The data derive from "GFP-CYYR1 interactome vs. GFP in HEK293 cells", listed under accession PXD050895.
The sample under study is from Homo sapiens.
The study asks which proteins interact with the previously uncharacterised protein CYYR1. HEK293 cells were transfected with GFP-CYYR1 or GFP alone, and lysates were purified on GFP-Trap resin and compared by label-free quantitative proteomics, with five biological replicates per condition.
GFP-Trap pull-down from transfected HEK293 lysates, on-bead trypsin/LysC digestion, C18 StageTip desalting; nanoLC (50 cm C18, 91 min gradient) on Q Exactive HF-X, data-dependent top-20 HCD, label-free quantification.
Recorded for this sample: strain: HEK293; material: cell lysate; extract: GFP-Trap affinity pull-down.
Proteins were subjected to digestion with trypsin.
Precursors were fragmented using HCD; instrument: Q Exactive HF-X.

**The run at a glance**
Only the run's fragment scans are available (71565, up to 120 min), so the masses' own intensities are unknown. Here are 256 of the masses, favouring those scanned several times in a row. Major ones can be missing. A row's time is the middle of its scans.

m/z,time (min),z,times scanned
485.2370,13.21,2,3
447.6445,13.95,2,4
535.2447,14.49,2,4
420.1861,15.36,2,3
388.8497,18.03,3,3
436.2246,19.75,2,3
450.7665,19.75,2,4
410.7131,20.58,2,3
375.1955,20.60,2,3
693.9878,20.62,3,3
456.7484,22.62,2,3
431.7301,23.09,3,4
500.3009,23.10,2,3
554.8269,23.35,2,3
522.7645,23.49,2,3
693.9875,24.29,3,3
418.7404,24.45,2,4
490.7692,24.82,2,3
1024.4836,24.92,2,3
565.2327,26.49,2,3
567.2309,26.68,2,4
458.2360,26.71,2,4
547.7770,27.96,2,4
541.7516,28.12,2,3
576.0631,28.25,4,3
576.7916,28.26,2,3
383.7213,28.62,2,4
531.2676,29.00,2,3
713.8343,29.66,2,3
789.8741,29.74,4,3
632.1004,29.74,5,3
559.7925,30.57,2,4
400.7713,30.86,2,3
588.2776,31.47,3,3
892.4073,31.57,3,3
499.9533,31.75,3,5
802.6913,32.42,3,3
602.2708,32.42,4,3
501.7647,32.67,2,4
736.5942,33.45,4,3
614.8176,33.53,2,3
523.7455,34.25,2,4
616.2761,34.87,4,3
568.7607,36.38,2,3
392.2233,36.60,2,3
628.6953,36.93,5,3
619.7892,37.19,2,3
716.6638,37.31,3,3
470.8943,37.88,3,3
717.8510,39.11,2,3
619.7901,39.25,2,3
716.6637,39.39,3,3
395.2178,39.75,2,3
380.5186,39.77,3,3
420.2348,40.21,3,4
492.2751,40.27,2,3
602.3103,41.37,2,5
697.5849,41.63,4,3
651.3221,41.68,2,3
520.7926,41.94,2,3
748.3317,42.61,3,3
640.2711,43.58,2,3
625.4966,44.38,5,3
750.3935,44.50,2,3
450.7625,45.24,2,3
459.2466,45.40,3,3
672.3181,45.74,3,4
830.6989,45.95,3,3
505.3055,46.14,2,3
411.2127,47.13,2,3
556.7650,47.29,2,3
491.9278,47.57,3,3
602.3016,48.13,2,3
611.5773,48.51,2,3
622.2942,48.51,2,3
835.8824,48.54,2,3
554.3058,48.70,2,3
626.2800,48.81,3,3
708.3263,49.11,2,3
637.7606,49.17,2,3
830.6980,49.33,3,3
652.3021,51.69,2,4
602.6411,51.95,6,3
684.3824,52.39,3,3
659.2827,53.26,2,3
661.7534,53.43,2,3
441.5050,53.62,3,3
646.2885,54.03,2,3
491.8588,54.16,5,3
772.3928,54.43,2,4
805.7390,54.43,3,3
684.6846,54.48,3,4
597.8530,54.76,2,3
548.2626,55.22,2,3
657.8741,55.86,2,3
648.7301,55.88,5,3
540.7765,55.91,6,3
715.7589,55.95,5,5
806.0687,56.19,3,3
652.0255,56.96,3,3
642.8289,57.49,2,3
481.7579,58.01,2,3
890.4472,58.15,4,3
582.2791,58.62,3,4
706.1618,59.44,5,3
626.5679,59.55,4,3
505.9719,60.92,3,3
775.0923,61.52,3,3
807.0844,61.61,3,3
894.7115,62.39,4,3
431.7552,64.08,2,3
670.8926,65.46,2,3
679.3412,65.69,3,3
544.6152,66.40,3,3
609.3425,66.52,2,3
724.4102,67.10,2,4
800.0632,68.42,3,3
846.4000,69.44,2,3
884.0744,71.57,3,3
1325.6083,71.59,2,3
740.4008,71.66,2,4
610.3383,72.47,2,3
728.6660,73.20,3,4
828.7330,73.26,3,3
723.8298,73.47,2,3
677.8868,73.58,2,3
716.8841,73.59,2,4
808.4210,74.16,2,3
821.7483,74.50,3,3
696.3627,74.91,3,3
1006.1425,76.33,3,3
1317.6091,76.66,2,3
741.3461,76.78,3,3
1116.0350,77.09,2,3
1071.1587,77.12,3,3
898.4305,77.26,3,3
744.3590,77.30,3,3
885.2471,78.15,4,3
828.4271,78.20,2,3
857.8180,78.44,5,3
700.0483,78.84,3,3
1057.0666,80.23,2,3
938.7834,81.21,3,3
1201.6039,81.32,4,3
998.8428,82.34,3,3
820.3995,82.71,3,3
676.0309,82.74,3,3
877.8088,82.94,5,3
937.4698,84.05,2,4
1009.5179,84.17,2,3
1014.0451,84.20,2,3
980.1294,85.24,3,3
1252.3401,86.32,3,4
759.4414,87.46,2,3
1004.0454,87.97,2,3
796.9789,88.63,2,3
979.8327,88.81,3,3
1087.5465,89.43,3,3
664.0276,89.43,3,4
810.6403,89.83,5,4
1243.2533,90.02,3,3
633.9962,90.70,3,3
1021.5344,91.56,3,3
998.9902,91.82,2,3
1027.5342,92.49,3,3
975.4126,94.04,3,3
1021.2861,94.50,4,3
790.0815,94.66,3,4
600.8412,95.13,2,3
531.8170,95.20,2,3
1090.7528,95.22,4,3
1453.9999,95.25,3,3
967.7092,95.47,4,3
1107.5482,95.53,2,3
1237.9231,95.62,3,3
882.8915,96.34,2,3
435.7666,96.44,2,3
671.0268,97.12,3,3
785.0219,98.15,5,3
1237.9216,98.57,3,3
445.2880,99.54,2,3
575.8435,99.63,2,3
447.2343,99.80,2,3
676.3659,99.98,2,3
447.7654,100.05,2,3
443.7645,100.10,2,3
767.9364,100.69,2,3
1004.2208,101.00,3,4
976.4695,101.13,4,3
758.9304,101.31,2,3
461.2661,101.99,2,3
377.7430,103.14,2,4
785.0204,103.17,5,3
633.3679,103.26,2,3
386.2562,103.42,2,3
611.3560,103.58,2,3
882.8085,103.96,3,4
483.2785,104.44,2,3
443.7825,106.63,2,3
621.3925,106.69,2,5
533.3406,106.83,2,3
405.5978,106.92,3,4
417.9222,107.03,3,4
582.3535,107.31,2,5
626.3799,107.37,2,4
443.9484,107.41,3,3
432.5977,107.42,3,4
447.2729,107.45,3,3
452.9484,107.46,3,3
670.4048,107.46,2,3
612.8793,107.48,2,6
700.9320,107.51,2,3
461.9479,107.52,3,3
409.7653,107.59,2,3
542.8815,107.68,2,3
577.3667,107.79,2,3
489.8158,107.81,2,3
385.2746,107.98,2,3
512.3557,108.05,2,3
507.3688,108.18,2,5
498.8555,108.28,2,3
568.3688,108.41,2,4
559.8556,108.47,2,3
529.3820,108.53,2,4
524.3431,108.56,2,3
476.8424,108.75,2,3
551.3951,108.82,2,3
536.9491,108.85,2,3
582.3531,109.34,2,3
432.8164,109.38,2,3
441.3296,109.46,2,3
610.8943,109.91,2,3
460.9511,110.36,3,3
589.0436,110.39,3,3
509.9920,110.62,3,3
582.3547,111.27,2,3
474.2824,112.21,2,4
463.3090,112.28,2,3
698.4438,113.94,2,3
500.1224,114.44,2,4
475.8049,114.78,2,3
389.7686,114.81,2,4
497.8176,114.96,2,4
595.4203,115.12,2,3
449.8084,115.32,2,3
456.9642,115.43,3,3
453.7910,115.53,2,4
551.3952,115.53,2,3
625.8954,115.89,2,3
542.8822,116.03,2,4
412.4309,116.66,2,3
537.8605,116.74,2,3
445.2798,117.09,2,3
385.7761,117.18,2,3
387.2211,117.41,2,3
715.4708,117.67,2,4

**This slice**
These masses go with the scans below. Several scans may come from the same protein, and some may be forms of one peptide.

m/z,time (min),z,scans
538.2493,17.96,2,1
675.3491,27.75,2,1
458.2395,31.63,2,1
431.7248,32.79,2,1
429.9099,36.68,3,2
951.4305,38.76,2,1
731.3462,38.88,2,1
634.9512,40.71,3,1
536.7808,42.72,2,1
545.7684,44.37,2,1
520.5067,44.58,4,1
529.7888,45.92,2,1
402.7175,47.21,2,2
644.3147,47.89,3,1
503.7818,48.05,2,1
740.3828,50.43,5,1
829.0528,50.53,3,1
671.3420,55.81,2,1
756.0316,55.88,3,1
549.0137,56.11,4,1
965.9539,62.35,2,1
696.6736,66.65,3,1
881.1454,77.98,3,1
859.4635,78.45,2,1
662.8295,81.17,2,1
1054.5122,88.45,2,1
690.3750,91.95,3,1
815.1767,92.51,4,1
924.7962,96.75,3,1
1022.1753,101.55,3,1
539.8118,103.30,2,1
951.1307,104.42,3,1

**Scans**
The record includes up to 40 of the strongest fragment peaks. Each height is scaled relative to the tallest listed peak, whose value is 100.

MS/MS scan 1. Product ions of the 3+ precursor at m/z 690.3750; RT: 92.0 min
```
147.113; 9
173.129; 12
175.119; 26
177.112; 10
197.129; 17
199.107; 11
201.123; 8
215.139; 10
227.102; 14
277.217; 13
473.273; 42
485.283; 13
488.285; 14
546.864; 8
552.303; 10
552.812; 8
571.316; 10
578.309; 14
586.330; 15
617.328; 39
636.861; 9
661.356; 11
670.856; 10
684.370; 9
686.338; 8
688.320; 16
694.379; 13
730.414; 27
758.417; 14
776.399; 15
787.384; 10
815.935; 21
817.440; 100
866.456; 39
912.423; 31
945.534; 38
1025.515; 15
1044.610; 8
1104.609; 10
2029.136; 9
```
Best candidate: (pyro)-QIITDKDDLVKSIEELAR, 0.99
Fragment assignments: y(1) +R at 175.119, y(4) +ELA at 488.285, y(5) +E at 617.328, y(6) +I at 730.414, y(7) +S at 817.440, y(8) +K at 945.534, y(8)++ at 473.273, y(9) +V at 1044.610, y(11)++ +DL at 636.861, y(12)++ +D at 694.379, y(13)++ +K at 758.417, y(14)++ +D at 815.935, y(15)++ +T at 866.456, b(8) at 912.423, b(9) +L at 1025.515, b(12)-H2O++ at 661.356, a(2) at 197.129, precursor-H2O+++ at 684.370, int SI-CO at 173.129, int SI at 201.123, int IT at 215.139

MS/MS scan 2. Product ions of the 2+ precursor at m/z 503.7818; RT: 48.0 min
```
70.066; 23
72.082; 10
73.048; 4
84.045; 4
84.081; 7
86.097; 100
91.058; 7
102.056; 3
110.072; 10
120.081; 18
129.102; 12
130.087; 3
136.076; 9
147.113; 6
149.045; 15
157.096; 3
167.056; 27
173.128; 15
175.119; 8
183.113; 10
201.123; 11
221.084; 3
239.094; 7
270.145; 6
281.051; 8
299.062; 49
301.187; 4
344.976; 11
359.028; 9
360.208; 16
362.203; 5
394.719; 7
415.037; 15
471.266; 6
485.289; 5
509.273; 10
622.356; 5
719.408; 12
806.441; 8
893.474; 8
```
Best candidate: ISSPLFNTK, 0.99
Fragment assignments: y(1) +K at 147.113, y(3) +NT at 362.203, y(4) +F at 509.273, y(5) +L at 622.356, y(6) +P at 719.408, y(6)++ at 360.208, y(7) +S at 806.441, y(8) +S at 893.474, b(2) +IS at 201.123, y(1)-H2O at 129.102, y(1)-NH3 at 130.087, y(7)-H2O++ at 394.719, b(2)-H2O at 183.113, b(3)-H2O at 270.145, a(2) at 173.128, imm P at 70.066, imm K-NH3 at 84.081, imm L/I at 86.097, imm F at 120.081

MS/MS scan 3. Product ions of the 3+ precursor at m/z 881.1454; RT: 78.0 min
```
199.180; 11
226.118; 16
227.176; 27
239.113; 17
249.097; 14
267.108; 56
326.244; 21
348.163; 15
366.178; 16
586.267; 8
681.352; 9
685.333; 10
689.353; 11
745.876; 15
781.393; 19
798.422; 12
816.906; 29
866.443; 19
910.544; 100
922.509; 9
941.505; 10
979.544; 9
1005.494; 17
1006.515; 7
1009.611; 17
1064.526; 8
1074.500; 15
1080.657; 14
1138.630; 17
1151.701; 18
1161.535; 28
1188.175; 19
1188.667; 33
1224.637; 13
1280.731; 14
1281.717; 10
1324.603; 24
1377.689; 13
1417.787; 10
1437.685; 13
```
Best candidate: HEVGYVLGQLQHEAAVPQLAAALAR, 0.90
Fragment assignments: y(9) at 910.544, y(10) +V at 1009.611, y(11) +A at 1080.657, y(12) +A at 1151.701, y(13) +E at 1280.731, y(14) +H at 1417.787, y(18)++ at 922.509, y(22)++ at 1138.630, y(23)++ +V at 1188.175, b(2) +HE at 267.108, b(3) +V at 366.178, b(5) +GY at 586.267, b(6) +V at 685.333, b(7) +L at 798.422, b(11) at 1224.637, b(12)++ +H at 681.352, b(13)++ +E at 745.876, b(14)++ +A at 781.393, b(15)++ +A at 816.906, b(16)++ +V at 866.443, b(2)-H2O at 249.097, b(3)-H2O at 348.163, a(2) at 239.113, int PQ at 226.118, y(23)++ isotope at 1188.667
Looks chimeric with: LLVLYSGEDDELLQR, 2+, precursor 881.96. Ions: b(2) at 227.176, b(3) at 326.244, y(9) at 1074.500, y(10) at 1161.535, y(11) at 1324.603, y(12) at 1437.685

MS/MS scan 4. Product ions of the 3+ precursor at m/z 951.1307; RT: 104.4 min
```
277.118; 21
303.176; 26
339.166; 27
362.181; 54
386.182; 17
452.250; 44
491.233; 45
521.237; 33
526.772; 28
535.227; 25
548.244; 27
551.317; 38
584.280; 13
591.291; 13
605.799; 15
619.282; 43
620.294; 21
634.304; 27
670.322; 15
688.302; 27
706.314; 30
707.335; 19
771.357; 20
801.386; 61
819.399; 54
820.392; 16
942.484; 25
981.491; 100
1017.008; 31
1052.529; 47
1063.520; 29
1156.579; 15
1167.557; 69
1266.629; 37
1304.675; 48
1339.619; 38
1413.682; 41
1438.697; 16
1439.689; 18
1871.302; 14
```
Best candidate: (pyro)-QIHEGASLPFFEVFVDAPLHVCEQR, 0.99
Fragment assignments: y(2) +QR at 303.176, y(4) +CE at 535.227, y(5) +V at 634.304, y(6) +H at 771.357, y(6)++ at 386.182, y(8) +PL at 981.491, y(9) +A at 1052.529, y(9)++ at 526.772, y(10) +D at 1167.557, y(10)++ at 584.280, y(11) +V at 1266.629, y(12) +F at 1413.682, y(17)++ at 1017.008, b(3) +(pyro)-QIH at 362.181, b(4) +E at 491.233, b(5) +G at 548.244, b(6) +A at 619.282, b(7) +S at 706.314, b(8) +L at 819.399, b(10) +PF at 1063.520, b(11)++ +F at 605.799, b(12) +E at 1339.619, b(12)++ at 670.322, b(13) +V at 1438.697, b(7)-H2O at 688.302, b(8)-H2O at 801.386, a(6) at 591.291, int FE at 277.118, int PFFE at 521.237, b(13) isotope at 1439.689

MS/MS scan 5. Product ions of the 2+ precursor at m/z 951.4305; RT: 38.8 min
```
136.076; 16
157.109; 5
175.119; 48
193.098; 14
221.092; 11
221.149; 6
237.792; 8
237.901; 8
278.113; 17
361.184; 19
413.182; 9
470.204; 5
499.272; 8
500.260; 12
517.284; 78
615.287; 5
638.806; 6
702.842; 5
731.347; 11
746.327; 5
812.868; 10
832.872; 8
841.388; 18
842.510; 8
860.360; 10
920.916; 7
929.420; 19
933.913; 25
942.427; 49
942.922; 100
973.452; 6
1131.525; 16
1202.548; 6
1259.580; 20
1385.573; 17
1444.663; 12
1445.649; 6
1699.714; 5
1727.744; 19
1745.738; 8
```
Best candidate: GYGYGQGAGTLNMDRGER, 0.90
Fragment assignments: y(1) +R at 175.119, y(3) +GE at 361.184, y(4) +R at 517.284, y(12)++ at 638.806, y(13)++ +Q at 702.842, y(14)++ +G at 731.347, y(16)++ +GY at 841.388, b(2) +GY at 221.092, b(3) +G at 278.113, b(14) at 1385.573, b(17) +RGE at 1727.744, y(1)-H2O at 157.109, y(4)-H2O at 499.272, y(4)-NH3 at 500.260, y(5)-NH3 at 615.287, y(6)-NH3 at 746.327, y(7)-NH3 at 860.360, y(8)-NH3 at 973.452, y(10)-NH3 at 1131.525, y(11)-NH3 at 1202.548, y(12)-NH3 at 1259.580, y(14)-NH3 at 1444.663, y(16)-NH3++ at 832.872, a(2) at 193.098, precursor-H2O++ at 942.427, precursor-NH3++ at 942.922, imm Y at 136.076

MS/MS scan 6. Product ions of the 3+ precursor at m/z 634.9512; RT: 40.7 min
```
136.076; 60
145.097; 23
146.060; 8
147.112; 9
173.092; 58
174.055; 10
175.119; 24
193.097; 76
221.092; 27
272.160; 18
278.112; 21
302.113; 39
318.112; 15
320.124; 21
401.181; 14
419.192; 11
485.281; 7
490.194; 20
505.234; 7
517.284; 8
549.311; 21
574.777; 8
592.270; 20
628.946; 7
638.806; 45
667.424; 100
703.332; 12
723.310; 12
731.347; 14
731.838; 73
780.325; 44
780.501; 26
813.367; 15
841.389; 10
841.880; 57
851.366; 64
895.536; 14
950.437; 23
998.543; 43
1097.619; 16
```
Relative to scan 5, the neutral mass is about 0.99 Da heavier. Recurring here: scan 5's b(2), b(3), y(1), y(4) and y(12)++. Moved by the same mass, divided by the ion's charge: scan 5's y(13)++ to 703.332, y(14)++ to 731.838, y(16)++ to 841.880.
Best candidate: GYGYGQ(deam)GAGTLNMDRGER, 0.90
Fragment assignments: y(1) +R at 175.119, y(4) +RGE at 517.284, y(10)++ at 574.777, y(12)++ +GA at 638.806, y(13)++ +Q(deam) at 703.332, y(14)++ +G at 731.838, y(15)++ +Y at 813.367, y(16)++ +G at 841.880, b(2) +GY at 221.092, b(3) +G at 278.112, a(2) at 193.097, precursor-H2O+++ at 628.946, int GTL at 272.160, imm Y at 136.076

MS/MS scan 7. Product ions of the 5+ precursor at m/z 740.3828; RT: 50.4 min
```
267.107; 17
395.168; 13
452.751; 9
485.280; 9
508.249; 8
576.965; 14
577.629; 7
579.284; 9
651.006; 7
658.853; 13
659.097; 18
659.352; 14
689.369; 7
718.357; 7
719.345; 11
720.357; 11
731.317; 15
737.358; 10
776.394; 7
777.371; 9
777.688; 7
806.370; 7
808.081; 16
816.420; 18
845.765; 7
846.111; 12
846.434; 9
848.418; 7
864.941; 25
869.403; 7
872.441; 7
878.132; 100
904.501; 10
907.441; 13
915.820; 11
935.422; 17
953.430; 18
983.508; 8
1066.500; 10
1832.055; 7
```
Best candidate: EHQLASASELPLGSRPAPQPPVPRPEHCEGAAAGLK, 0.90
Fragment assignments: y(14)++ at 718.357, y(16)++ +PV at 816.420, y(17)++ +P at 864.941, y(17)+++ at 576.965, y(24)+++ at 808.081, y(25)+++ +L at 845.765, y(26)+++ +P at 878.132, y(27)+++ +L at 915.820, b(2) +EH at 267.107, b(3) +Q at 395.168, b(4) +L at 508.249, b(5) +A at 579.284, b(7) +SA at 737.358, b(9) +SE at 953.430, b(10) +L at 1066.500, b(7)-H2O at 719.345, b(8)-H2O at 806.370, b(9)-H2O at 935.422

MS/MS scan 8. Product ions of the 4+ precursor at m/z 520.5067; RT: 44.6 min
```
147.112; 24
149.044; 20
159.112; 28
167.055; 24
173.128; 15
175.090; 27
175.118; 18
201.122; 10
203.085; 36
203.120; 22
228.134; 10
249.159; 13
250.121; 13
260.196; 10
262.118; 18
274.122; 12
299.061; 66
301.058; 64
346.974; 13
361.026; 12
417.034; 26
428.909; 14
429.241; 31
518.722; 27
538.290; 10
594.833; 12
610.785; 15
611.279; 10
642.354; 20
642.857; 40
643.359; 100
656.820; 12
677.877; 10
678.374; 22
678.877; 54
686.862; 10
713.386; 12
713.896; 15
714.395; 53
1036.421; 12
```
Best candidate: KNLDSTTVAIHDEEIYCK, 0.60
Fragment assignments: y(1) +K at 147.112, y(2) +C at 250.121, y(8)++ at 518.722, y(10)++ +AI at 610.785

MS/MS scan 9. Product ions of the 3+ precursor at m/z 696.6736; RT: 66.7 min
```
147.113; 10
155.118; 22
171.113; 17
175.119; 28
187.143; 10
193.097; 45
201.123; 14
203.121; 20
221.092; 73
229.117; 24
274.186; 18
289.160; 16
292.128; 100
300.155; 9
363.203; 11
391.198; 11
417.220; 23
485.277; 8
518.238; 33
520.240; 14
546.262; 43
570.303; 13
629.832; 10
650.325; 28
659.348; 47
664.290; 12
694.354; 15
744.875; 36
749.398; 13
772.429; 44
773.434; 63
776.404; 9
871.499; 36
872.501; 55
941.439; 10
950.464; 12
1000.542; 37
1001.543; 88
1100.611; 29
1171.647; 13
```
Best candidate: VMAEANHFIDLSQIPCNGK as its M+1 isotope, 0.35
Fragment assignments: y(1) +K at 147.113, y(5) at 518.238, a(2) at 203.121

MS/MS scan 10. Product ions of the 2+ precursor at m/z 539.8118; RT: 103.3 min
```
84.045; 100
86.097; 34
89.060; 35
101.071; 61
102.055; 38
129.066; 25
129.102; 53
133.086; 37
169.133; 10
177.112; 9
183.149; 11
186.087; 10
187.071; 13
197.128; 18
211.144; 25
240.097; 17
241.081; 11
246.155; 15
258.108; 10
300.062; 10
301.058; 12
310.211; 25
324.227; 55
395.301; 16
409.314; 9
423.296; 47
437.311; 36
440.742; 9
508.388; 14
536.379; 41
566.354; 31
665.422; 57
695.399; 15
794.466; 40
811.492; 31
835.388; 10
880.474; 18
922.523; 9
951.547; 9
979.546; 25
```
Best candidate: no peptide assigned

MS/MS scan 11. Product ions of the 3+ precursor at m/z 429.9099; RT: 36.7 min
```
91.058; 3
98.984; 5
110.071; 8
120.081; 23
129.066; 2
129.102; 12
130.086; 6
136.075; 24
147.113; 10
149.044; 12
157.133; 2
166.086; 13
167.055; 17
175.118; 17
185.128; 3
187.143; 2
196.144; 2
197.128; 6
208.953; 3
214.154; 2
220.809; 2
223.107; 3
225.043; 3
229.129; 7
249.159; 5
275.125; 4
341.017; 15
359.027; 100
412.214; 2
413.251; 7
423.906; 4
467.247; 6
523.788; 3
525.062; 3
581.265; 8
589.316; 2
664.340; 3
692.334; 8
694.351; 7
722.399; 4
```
Best candidate: QIITDKDDLVK, 0.90
Fragment assignments: y(1) +K at 147.113, y(5) at 589.316, y(8)++ +TDK at 467.247, y(9)++ +I at 523.788, y(1)-H2O at 129.102, y(1)-NH3 at 130.086, a(2) at 214.154, precursor-H2O+++ at 423.906

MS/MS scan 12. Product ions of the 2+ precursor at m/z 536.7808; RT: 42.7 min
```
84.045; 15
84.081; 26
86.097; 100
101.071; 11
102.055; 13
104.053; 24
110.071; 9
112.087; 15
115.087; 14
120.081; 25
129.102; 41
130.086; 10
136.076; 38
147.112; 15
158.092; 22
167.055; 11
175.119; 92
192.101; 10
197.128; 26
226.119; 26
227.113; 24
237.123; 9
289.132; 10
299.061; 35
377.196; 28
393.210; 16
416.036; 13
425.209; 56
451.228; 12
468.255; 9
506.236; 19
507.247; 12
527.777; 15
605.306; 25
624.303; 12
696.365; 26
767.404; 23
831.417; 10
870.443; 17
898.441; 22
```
Best candidate: (pyro)-QISRVEAMR, 0.99
Fragment assignments: y(1) +R at 175.119, y(3) +AM at 377.196, y(4) +E at 506.236, y(5) +V at 605.306, b(4) at 468.255, b(6) +VE at 696.365, b(7) +A at 767.404, b(8) +M at 898.441, y(1)-NH3 at 158.092, y(2)-NH3 at 289.132, y(7)-NH3 at 831.417, b(4)-NH3 at 451.228, b(4)-NH3++ at 226.119, a(1) at 84.045, a(2) at 197.128, a(8) at 870.443, precursor-H2O++ at 527.777, imm L/I at 86.097, imm Q at 101.071, imm E at 102.055, imm M at 104.053, imm R-NH3 at 112.087

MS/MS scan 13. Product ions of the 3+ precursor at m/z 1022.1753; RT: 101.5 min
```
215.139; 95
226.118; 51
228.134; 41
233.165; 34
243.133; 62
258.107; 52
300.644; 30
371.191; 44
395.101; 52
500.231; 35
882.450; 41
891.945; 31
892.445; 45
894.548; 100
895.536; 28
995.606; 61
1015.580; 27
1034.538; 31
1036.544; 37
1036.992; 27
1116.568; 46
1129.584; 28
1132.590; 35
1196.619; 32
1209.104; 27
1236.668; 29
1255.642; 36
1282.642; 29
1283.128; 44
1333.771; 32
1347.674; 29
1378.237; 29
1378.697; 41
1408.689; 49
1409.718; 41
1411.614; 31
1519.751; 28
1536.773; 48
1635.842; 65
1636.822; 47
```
Best candidate: LEQEFGEYFTAIVQGDSLEEIYNKIK as its M+1 isotope, 0.90
Fragment assignments: y(8) at 1036.544, y(10) +SL at 1236.668, y(13) +QGD at 1536.773, y(14) +V at 1635.842, y(18)++ at 1034.538, y(21)++ +GEY at 1209.104, y(22)++ +F at 1282.642, b(2) +LE at 243.133, b(3) +Q at 371.191, b(4) +E at 500.231, y(13)-NH3 at 1519.751, b(12)-NH3 at 1411.614, a(2) at 215.139

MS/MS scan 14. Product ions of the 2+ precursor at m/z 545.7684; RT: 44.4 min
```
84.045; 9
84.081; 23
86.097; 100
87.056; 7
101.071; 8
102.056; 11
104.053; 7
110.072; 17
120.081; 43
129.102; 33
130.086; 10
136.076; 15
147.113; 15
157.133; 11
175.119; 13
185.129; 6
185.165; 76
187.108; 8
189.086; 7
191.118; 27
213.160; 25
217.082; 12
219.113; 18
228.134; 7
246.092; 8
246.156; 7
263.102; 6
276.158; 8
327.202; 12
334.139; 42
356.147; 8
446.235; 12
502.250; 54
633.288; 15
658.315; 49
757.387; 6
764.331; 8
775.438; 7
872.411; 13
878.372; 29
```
Best candidate: VLNMMPEEK, 0.99
Fragment assignments: y(1) +K at 147.113, y(2) +E at 276.158, y(4) +PE at 502.250, y(5) +M at 633.288, y(6) +M at 764.331, y(7) +N at 878.372, b(2) +VL at 213.160, b(3) +N at 327.202, y(1)-H2O at 129.102, y(1)-NH3 at 130.086, a(2) at 185.165, int LN at 228.134, int NM at 246.092, int PEE at 356.147, imm E-H2O at 84.045, imm K-NH3 at 84.081, imm L/I at 86.097, imm N at 87.056, imm E at 102.056, imm M at 104.053

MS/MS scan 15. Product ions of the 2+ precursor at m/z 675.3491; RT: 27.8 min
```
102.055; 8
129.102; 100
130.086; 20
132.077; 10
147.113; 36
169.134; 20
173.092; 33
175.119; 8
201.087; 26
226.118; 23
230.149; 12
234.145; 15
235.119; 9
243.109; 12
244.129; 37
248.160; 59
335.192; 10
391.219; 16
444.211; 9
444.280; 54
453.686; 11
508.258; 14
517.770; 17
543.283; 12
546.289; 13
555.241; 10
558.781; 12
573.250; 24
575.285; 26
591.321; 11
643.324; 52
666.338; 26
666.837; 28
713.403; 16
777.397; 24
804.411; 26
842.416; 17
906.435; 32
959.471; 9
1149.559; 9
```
Best candidate: PHRPTTNPNTSK, 0.99
Fragment assignments: y(1) +K at 147.113, y(2) +S at 234.145, y(3) +T at 335.192, y(5) +PN at 546.289, y(9) at 959.471, b(2) +PH at 235.119, b(3) +R at 391.219, b(7) at 804.411, b(9)++ +PN at 508.258, b(10)++ +T at 558.781, y(1)-H2O at 129.102, y(1)-NH3 at 130.086, precursor-H2O++ at 666.338, precursor-NH3++ at 666.837

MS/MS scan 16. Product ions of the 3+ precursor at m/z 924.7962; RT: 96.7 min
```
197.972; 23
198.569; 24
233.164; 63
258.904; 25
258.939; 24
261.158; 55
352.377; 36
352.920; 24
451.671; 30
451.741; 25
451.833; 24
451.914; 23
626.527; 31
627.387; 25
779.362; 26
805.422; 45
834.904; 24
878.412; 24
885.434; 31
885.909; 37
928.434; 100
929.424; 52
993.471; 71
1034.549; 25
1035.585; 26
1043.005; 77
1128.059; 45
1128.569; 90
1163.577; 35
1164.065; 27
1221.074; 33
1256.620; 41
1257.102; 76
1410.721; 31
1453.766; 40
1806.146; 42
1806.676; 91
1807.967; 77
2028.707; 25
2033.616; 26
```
Best candidate: LFADAGLVCITSFISPYTQDRNNAR, 0.90
Fragment assignments: y(14)++ at 834.904, y(15)++ +T at 885.434, y(17)++ +CI at 993.471, y(18)++ +V at 1043.005, y(20)++ +GL at 1128.059, y(21)++ +A at 1163.577, y(23)++ +AD at 1256.620, b(2) +LF at 261.158, a(2) at 233.164, y(20)++ isotope at 1128.569

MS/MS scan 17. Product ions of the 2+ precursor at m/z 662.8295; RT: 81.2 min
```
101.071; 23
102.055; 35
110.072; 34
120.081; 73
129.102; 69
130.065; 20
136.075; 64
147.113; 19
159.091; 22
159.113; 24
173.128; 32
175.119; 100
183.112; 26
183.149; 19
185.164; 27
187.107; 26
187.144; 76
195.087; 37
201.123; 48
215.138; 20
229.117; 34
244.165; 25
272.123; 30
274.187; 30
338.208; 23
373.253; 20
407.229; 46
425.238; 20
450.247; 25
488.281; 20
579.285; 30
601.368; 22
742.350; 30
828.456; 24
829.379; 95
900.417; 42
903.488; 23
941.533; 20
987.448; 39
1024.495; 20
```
Best candidate: (pyro)-QLLSASYEFQR, 0.99
Fragment assignments: y(1) +R at 175.119, y(3) +FQ at 450.247, y(4) +E at 579.285, y(5) +Y at 742.350, y(6) +S at 829.379, y(7) +A at 900.417, y(8) +S at 987.448, b(3) +(pyro)-QLL at 338.208, b(4) +S at 425.238, b(4)-H2O at 407.229, int LS-CO at 173.128, int LS-H2O at 183.112, int LS at 201.123, imm Q at 101.071, imm E at 102.055, imm F at 120.081, imm Y at 136.075

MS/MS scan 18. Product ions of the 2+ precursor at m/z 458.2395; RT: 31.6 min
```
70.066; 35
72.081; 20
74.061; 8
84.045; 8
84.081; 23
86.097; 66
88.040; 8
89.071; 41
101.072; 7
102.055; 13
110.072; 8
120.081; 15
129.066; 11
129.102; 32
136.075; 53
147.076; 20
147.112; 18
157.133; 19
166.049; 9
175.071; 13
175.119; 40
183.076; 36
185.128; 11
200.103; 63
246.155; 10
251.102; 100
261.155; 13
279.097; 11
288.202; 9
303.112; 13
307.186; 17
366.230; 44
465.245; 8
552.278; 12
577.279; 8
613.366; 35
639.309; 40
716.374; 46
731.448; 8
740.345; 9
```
Best candidate: AQCPIVER, 0.90
Fragment assignments: y(1) +R at 175.119, y(5) at 613.366, y(5)++ at 307.186, y(6) +C at 716.374, b(2) +AQ at 200.103, b(3) +C at 303.112, b(2)-NH3 at 183.076, imm P at 70.066, imm V at 72.081, imm E-H2O at 84.045, imm L/I at 86.097, imm Q at 101.072, imm E at 102.055
Looks chimeric with: DYSSGFGGK, 2+, precursor 459.20. Ions: y(1) at 147.112, y(3) at 261.155, b(2) at 279.097, y(5) at 465.245, y(6) at 552.278, y(7) at 639.309

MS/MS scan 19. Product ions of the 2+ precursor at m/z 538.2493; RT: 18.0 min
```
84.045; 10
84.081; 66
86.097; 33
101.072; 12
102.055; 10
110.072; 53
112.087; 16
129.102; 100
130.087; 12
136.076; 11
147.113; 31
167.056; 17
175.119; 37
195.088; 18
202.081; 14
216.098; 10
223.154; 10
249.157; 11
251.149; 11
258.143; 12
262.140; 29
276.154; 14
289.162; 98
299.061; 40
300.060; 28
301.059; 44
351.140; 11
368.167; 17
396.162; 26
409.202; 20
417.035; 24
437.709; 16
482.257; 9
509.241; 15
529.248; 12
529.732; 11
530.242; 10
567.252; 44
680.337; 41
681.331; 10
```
Best candidate: SNGHIYDNR, 0.99
Fragment assignments: y(1) +R at 175.119, y(2) +N at 289.162, y(4) +YD at 567.252, y(5) +I at 680.337, y(6)++ +H at 409.202, y(7)++ +G at 437.709, b(2) +SN at 202.081, b(4) +GH at 396.162, b(5) +I at 509.241, a(4) at 368.167, precursor-H2O++ at 529.248, precursor-NH3++ at 529.732, int GH at 195.088, int HI-CO at 223.154, int HI at 251.149, imm L/I at 86.097, imm H at 110.072, imm R-NH3 at 112.087, imm Y at 136.076

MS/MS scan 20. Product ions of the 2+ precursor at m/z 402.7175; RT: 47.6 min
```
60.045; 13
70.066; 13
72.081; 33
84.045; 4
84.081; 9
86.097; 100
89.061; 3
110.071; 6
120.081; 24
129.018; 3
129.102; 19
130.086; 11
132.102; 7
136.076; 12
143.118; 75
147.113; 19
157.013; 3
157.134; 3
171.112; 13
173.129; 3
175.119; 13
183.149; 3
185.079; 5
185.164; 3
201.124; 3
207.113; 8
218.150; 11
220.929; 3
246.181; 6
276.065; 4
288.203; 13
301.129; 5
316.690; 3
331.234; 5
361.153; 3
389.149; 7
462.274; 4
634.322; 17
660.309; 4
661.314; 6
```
Best candidate: GLGDCLVK, 0.95
Fragment assignments: y(1) +K at 147.113, y(2) +V at 246.181, y(4) +CL at 462.274, y(6) +GD at 634.322, b(2) +GL at 171.112, y(1)-H2O at 129.102, y(1)-NH3 at 130.086, a(2) at 143.118, int GDC at 276.065, int LGDC at 389.149, imm V at 72.081, imm K-NH3 at 84.081, imm L/I at 86.097

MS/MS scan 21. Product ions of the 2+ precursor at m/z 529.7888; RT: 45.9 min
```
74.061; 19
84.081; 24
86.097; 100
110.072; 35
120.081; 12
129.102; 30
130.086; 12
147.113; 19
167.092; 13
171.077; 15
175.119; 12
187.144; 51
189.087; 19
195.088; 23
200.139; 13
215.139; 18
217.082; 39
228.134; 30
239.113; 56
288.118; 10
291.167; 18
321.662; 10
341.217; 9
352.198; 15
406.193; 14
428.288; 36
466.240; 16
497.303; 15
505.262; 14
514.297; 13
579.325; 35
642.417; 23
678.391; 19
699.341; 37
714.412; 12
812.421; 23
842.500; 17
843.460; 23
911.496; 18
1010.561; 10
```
Best candidate: TDAETLPALK, 0.99
Fragment assignments: y(1) +K at 147.113, y(4) +PAL at 428.288, y(6) +TL at 642.417, y(8) +AE at 842.500, b(2) +TD at 217.082, b(3) +A at 288.118, y(1)-H2O at 129.102, y(1)-NH3 at 130.086, a(1) at 74.061, a(2) at 189.087, imm K-NH3 at 84.081, imm L/I at 86.097

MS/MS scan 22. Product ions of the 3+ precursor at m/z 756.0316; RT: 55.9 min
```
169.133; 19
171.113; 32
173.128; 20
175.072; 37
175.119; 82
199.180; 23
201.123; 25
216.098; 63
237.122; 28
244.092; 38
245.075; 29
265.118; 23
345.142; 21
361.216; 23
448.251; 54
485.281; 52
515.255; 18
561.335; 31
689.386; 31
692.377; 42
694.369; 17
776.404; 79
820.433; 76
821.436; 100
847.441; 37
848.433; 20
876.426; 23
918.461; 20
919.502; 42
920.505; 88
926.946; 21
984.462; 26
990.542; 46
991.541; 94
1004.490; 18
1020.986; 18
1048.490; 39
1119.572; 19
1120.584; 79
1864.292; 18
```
Best candidate: no reliable match
A peptide near this m/z would explain some peaks: SSSQEAVQMLSSVR, 2+, precursor 754.87. Ions: b(2) at 175.072, y(1) at 175.119, y(3) at 361.216, y(4) at 448.251, y(5) at 561.335, y(6) at 692.377, y(7) at 820.433, y(8) at 919.502, y(9) at 990.542

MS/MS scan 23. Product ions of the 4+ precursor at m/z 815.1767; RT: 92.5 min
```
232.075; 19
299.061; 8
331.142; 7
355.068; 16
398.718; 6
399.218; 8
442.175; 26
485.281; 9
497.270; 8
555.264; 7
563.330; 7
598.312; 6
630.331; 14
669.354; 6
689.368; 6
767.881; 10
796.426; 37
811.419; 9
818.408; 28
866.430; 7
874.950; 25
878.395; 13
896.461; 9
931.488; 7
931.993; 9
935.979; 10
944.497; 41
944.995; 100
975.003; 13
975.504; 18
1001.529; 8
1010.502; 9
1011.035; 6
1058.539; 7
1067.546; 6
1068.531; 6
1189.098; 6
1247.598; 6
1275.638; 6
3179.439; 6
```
Best candidate: NVPNTALTALENASILTSSLTAEDDRGGSVIK, 0.60
Fragment assignments: y(12) at 1247.598, y(15)++ +SSL at 767.881, y(16)++ +T at 818.408, y(17)++ +L at 874.950, y(18)++ +I at 931.488, y(19)++ +S at 975.003, y(20)++ +A at 1010.502, y(21)++ +N at 1067.546, b(8) at 811.419, y(17)-NH3++ at 866.430, y(20)-H2O++ at 1001.529, y(21)-H2O++ at 1058.539, int PNTAL at 497.270, int PNTALT at 598.312, y(18)++ isotope at 931.993, y(19)++ isotope at 975.504

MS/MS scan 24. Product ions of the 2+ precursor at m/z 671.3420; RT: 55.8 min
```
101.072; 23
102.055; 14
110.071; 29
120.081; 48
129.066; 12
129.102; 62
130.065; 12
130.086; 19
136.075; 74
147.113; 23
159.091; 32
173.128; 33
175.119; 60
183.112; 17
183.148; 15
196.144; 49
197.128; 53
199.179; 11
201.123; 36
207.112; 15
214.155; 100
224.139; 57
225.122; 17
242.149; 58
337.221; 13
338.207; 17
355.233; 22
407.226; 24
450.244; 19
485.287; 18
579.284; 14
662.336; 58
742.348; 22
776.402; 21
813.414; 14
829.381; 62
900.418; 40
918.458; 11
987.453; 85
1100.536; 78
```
Against scan 17, the neutral mass is about 17.02 Da heavier. Shared peaks include scan 17's y(1), y(3), y(4), y(5), y(6), y(7) and y(8). Shifted by that mass: that scan's b(3) to 355.233.
Best candidate: QLLSASYEFQR, 0.99
Fragment assignments: y(1) +R at 175.119, y(3) +FQ at 450.244, y(4) +E at 579.284, y(5) +Y at 742.348, y(6) +S at 829.381, y(7) +A at 900.418, y(8) +S at 987.453, y(9) +L at 1100.536, b(2) +QL at 242.149, b(3) +L at 355.233, b(2)-H2O at 224.139, b(2)-NH3 at 225.122, b(3)-H2O at 337.221, b(3)-NH3 at 338.207, a(1) at 101.072, a(2) at 214.155, precursor-H2O++ at 662.336, int LS-CO at 173.128, int LS-H2O at 183.112, int LS at 201.123, imm E at 102.055, imm F at 120.081, imm Y at 136.075

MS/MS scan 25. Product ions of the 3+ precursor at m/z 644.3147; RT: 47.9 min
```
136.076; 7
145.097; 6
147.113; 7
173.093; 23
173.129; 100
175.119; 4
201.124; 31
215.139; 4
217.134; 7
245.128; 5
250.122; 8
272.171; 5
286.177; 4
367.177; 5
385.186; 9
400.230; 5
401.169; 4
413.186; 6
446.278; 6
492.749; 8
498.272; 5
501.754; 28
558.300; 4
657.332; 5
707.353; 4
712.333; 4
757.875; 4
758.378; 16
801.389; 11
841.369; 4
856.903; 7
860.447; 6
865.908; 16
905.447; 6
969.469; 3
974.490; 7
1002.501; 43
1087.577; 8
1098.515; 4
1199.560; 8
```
Best candidate: SLESTTLTEKEGEIYCK, 0.99
Fragment assignments: y(1) +K at 147.113, y(2) +C at 250.122, y(3) +Y at 413.186, y(6) +GEI at 712.333, y(7) +E at 841.369, y(8) +K at 969.469, y(9) +E at 1098.515, y(10) +T at 1199.560, y(12)++ +TL at 707.353, y(13)++ +T at 757.875, y(14)++ +S at 801.389, y(15)++ +E at 865.908, b(2) +SL at 201.124, y(15)-H2O++ at 856.903, a(2) at 173.129, int TL at 215.139, imm Y at 136.076
Looks chimeric with: TAIPFTQEPQR, 2+, precursor 644.34. Ions: b(2) at 173.093, y(1) at 175.119, b(3) at 286.177, y(3) at 400.230, y(5) at 657.332, y(6) at 758.378, y(7) at 905.447, y(8) at 1002.501

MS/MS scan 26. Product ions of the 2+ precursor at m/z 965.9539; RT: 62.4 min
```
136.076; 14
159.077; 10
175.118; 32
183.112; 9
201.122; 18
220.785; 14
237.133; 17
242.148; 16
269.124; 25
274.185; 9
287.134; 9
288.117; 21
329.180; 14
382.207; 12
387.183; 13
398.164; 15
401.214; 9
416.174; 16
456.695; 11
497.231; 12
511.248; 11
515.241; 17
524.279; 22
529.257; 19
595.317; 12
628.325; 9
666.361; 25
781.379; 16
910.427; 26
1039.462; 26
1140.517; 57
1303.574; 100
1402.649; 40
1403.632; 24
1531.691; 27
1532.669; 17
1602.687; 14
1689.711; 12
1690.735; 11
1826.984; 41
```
Best candidate: GAISAEVYTEEDAASYVR, 0.99
Fragment assignments: y(1) +R at 175.118, y(2) +V at 274.185, y(4) +SY at 524.279, y(5) +A at 595.317, y(6) +A at 666.361, y(7) +D at 781.379, y(8) +E at 910.427, y(9) +E at 1039.462, y(10) +T at 1140.517, y(11) +Y at 1303.574, y(12) +V at 1402.649, y(13) +E at 1531.691, b(3) +GAI at 242.148, b(4) +S at 329.180, b(6) +AE at 529.257, b(7) +V at 628.325, b(5)-H2O at 382.207, b(6)-H2O at 511.248, int SA at 159.077, int IS-H2O at 183.112, int IS at 201.122, int SAE at 288.117, int SAEV at 387.183, imm Y at 136.076

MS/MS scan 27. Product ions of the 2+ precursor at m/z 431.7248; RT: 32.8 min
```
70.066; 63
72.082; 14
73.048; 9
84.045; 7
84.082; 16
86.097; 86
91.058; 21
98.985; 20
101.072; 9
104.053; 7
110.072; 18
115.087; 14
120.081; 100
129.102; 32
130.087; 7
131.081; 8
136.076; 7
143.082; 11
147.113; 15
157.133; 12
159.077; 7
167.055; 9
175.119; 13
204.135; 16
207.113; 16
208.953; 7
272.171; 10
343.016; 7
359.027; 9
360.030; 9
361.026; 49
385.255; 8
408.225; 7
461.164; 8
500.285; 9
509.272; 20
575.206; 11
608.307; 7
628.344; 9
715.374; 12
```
Best candidate: FSQDLPR, 0.99
Fragment assignments: y(1) +R at 175.119, y(2) +P at 272.171, y(3) +L at 385.255, y(4) +D at 500.285, y(5) +Q at 628.344, y(6) +S at 715.374, b(4)-NH3 at 461.164, a(2) at 207.113, imm P at 70.066, imm Q-NH3 at 84.045, imm L/I at 86.097, imm Q at 101.072, imm F at 120.081

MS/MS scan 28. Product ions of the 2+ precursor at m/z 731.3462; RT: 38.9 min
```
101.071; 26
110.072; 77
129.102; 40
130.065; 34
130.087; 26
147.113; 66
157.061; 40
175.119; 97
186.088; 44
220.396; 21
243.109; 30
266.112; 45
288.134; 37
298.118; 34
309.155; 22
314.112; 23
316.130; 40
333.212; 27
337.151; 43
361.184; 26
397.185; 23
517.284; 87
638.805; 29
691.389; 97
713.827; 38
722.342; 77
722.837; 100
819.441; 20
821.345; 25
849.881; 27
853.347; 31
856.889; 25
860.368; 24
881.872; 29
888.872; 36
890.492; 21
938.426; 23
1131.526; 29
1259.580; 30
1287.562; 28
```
Against scan 5, the neutral mass is about 440.17 Da lighter. Shared peaks include that scan's y(1), y(3), y(4) and y(12)++. Moved by the same mass: that scan's b(17) to 1287.562 (b(13) here).
Best candidate: GQGAGTLNMDRGER, 0.90
Fragment assignments: y(1) +R at 175.119, y(3) +GE at 361.184, y(4) +R at 517.284, y(12)++ at 638.805, b(2) +GQ at 186.088, b(3) +G at 243.109, b(13) at 1287.562, y(7)-NH3 at 860.368, y(10)-NH3 at 1131.526, y(12)-NH3 at 1259.580, precursor-H2O++ at 722.342, precursor-NH3++ at 722.837, imm Q at 101.071

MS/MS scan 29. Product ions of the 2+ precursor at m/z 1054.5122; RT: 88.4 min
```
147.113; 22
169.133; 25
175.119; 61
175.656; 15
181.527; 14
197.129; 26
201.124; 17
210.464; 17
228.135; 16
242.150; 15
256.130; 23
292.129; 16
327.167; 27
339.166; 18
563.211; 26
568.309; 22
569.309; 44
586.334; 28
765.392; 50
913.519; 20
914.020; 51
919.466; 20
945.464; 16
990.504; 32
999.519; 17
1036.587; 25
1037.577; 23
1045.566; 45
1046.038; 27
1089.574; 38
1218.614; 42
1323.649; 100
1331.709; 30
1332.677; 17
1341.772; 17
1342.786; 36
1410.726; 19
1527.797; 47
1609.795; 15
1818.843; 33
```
Best candidate: QYSSDPVIEVAETCQLAVR, 0.90
Fragment assignments: y(1) +R at 175.119, y(8) at 919.466, y(9) +A at 990.504, y(10) +V at 1089.574, y(11) +E at 1218.614, y(12) +I at 1331.709, b(2) +QY at 292.129, b(5)-H2O at 563.211

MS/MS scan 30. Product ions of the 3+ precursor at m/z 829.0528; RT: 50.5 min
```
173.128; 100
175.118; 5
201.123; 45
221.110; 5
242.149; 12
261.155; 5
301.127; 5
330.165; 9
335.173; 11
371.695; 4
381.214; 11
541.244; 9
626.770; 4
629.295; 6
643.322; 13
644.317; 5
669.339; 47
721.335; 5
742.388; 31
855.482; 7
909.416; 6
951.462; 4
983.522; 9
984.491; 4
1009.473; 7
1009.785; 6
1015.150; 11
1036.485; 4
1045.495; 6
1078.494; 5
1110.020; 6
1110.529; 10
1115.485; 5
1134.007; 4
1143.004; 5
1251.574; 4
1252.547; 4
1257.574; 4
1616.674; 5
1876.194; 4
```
Best candidate: SLESTTLTEKEGEIYC(diox)KGCYAK, 0.30
Fragment assignments: y(3) +YAK at 381.214, y(5) +GC at 541.244, y(6) +K at 669.339, y(6)++ at 335.173, y(19)++ at 1078.494, b(2) +SL at 201.123, b(3) +E at 330.165, y(20)-H2O++ at 1134.007, a(2) at 173.128

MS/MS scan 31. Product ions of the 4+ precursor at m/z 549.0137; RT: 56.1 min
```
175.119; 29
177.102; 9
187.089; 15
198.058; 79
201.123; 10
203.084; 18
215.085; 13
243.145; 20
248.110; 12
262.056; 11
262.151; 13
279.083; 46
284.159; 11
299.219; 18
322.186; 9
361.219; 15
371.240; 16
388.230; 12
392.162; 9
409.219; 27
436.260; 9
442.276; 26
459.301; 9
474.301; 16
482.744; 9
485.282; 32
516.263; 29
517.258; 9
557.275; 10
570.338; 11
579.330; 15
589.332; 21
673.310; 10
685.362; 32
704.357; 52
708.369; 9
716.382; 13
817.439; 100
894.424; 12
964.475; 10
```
Best candidate: TSSPAIQNSVEDELEM(ox)ATVR, 0.60
Fragment assignments: y(1) +R at 175.119, y(8) at 964.475, y(8)++ at 482.744, b(7) at 685.362, y(7)-H2O at 817.439, y(7)-H2O++ at 409.219
Looks chimeric with: M(ox)MLDDIVSR, 2+, precursor 548.26. Ions: y(2) at 262.151, b(2) at 279.083, y(3) at 361.219, y(4) at 474.301, y(5) at 589.332, y(6) at 704.357

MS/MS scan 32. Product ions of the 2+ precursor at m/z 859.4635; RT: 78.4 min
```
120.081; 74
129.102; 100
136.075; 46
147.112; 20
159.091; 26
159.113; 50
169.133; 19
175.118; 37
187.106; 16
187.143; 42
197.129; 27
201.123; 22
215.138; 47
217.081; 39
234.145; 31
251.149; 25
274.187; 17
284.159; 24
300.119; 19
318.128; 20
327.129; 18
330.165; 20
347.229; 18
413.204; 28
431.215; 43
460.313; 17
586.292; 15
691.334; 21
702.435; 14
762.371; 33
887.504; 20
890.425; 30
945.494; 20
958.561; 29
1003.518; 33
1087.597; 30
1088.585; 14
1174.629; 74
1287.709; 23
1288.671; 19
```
Best candidate: ITSELSEANALELLSK, 0.99
Fragment assignments: y(1) +K at 147.112, y(2) +S at 234.145, y(3) +L at 347.229, y(4) +L at 460.313, y(6) +LE at 702.435, y(9) +ANA at 958.561, y(10) +E at 1087.597, y(11) +S at 1174.629, y(12) +L at 1287.709, b(2) +IT at 215.138, b(4) +SE at 431.215, y(1)-H2O at 129.102, b(2)-H2O at 197.129, b(3)-H2O at 284.159, b(4)-H2O at 413.204, a(2) at 187.143, int TSE-H2O at 300.119, int TSE at 318.128, int SEL at 330.165
Looks chimeric with: LASETEDNDNSLGDILQASDNLSR, 3+, precursor 859.74. Ions: y(1) at 175.118, y(6) at 691.334, y(7) at 762.371, y(8) at 890.425, y(9) at 1003.518

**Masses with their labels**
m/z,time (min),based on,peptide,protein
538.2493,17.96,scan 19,SNGHIYDNR,OGT
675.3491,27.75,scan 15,PHRPTTNPNTSK,CSRP2
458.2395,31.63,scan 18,AQCPIVER,RPS5
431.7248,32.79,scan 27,FSQDLPR,MRNIP
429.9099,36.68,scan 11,QIITDKDDLVK,VPS37A
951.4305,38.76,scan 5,GYGYGQGAGTLNMDRGER,CSRP2
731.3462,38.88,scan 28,GQGAGTLNMDRGER,CSRP2
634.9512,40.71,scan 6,GYGYGQ(deam)GAGTLNMDRGER,CSRP2
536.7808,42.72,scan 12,(pyro)-QISRVEAMR,NUDT16L1
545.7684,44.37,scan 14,VLNMMPEEK,NUDT16L1
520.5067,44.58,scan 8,KNLDSTTVAIHDEEIYCK (uncertain),"CSRP2, if the peptide is right"
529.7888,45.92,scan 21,TDAETLPALK,PAPSS1
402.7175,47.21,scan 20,GLGDCLVK,SLC25A5 (or a close relative)
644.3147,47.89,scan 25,SLESTTLTEKEGEIYCK,CSRP2
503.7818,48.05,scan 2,ISSPLFNTK,OGT
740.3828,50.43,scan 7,EHQLASASELPLGSRPAPQPPVPRPEHCEGAAAGLK,ZNRD2
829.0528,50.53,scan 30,SLESTTLTEKEGEIYC(diox)KGCYAK (only a guess),"CSRP2, if the peptide is right"
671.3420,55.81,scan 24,QLLSASYEFQR,MAIP1
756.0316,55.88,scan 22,not assigned,-
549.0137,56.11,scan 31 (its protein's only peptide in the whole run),TSSPAIQNSVEDELEM(ox)ATVR (uncertain),"KCNIP4, if the peptide is right (rests on one peptide)"
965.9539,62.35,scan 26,GAISAEVYTEEDAASYVR,PRKAR1A
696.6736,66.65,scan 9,VMAEANHFIDLSQIPCNGK as its M+1 isotope (only a guess),"OGT, if the peptide is right"
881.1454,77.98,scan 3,HEVGYVLGQLQHEAAVPQLAAALAR,DOHH
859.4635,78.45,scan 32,ITSELSEANALELLSK,RIF1
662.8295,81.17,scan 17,(pyro)-QLLSASYEFQR,MAIP1
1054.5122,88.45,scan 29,QYSSDPVIEVAETCQLAVR,DOHH
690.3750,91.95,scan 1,(pyro)-QIITDKDDLVKSIEELAR,VPS37A
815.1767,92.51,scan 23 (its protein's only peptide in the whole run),NVPNTALTALENASILTSSLTAEDDRGGSVIK (uncertain),"NEK3, if the peptide is right (rests on one peptide)"
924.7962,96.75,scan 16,LFADAGLVCITSFISPYTQDRNNAR,PAPSS1
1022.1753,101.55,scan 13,LEQEFGEYFTAIVQGDSLEEIYNKIK as its M+1 isotope,DLG3
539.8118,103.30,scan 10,not assigned,-
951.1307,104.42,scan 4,(pyro)-QIHEGASLPFFEVFVDAPLHVCEQR,PAPSS1

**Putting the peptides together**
- Scans 1 and 11: 2 peptides of Vacuolar protein sorting-associated protein 37A (VPS37A, Q8NEZ2). These scans cover residues 264-281 of its 397 residues.
- Scans 2 and 19: 2 peptides of UDP-N-acetylglucosamine--peptide N-acetylglucosaminyltransferase 110 kDa subunit (OGT, O15294). These scans cover residues 725-733 and 1002-1010 of its 1046 residues. Scan 9 may belong here too.
- Scans 3 and 29: 2 peptides of Deoxyhypusine hydroxylase (DOHH, Q9BU89). These scans cover residues 109-127 and 207-231 of its 302 residues.
- Scans 4, 16 and 21: 3 peptides of Bifunctional 3'-phosphoadenosine 5'-phosphosulfate synthase 1 (PAPSS1, O43252). These scans cover residues 119-168 and 249-258 of its 624 residues.
- Scans 5, 6, 15, 25 and 28: 4 peptides of Cysteine and glycine-rich protein 2 (CSRP2, Q16527). These scans cover residues 70-87, 97-108 and 152-168 of its 193 residues. Scans 8 and 30 may belong here too.
- Scans 12 and 14: 2 peptides of Tudor-interacting repair regulator protein (NUDT16L1, Q9BRJ7). These scans cover residues 11-19 and 179-187 of its 211 residues.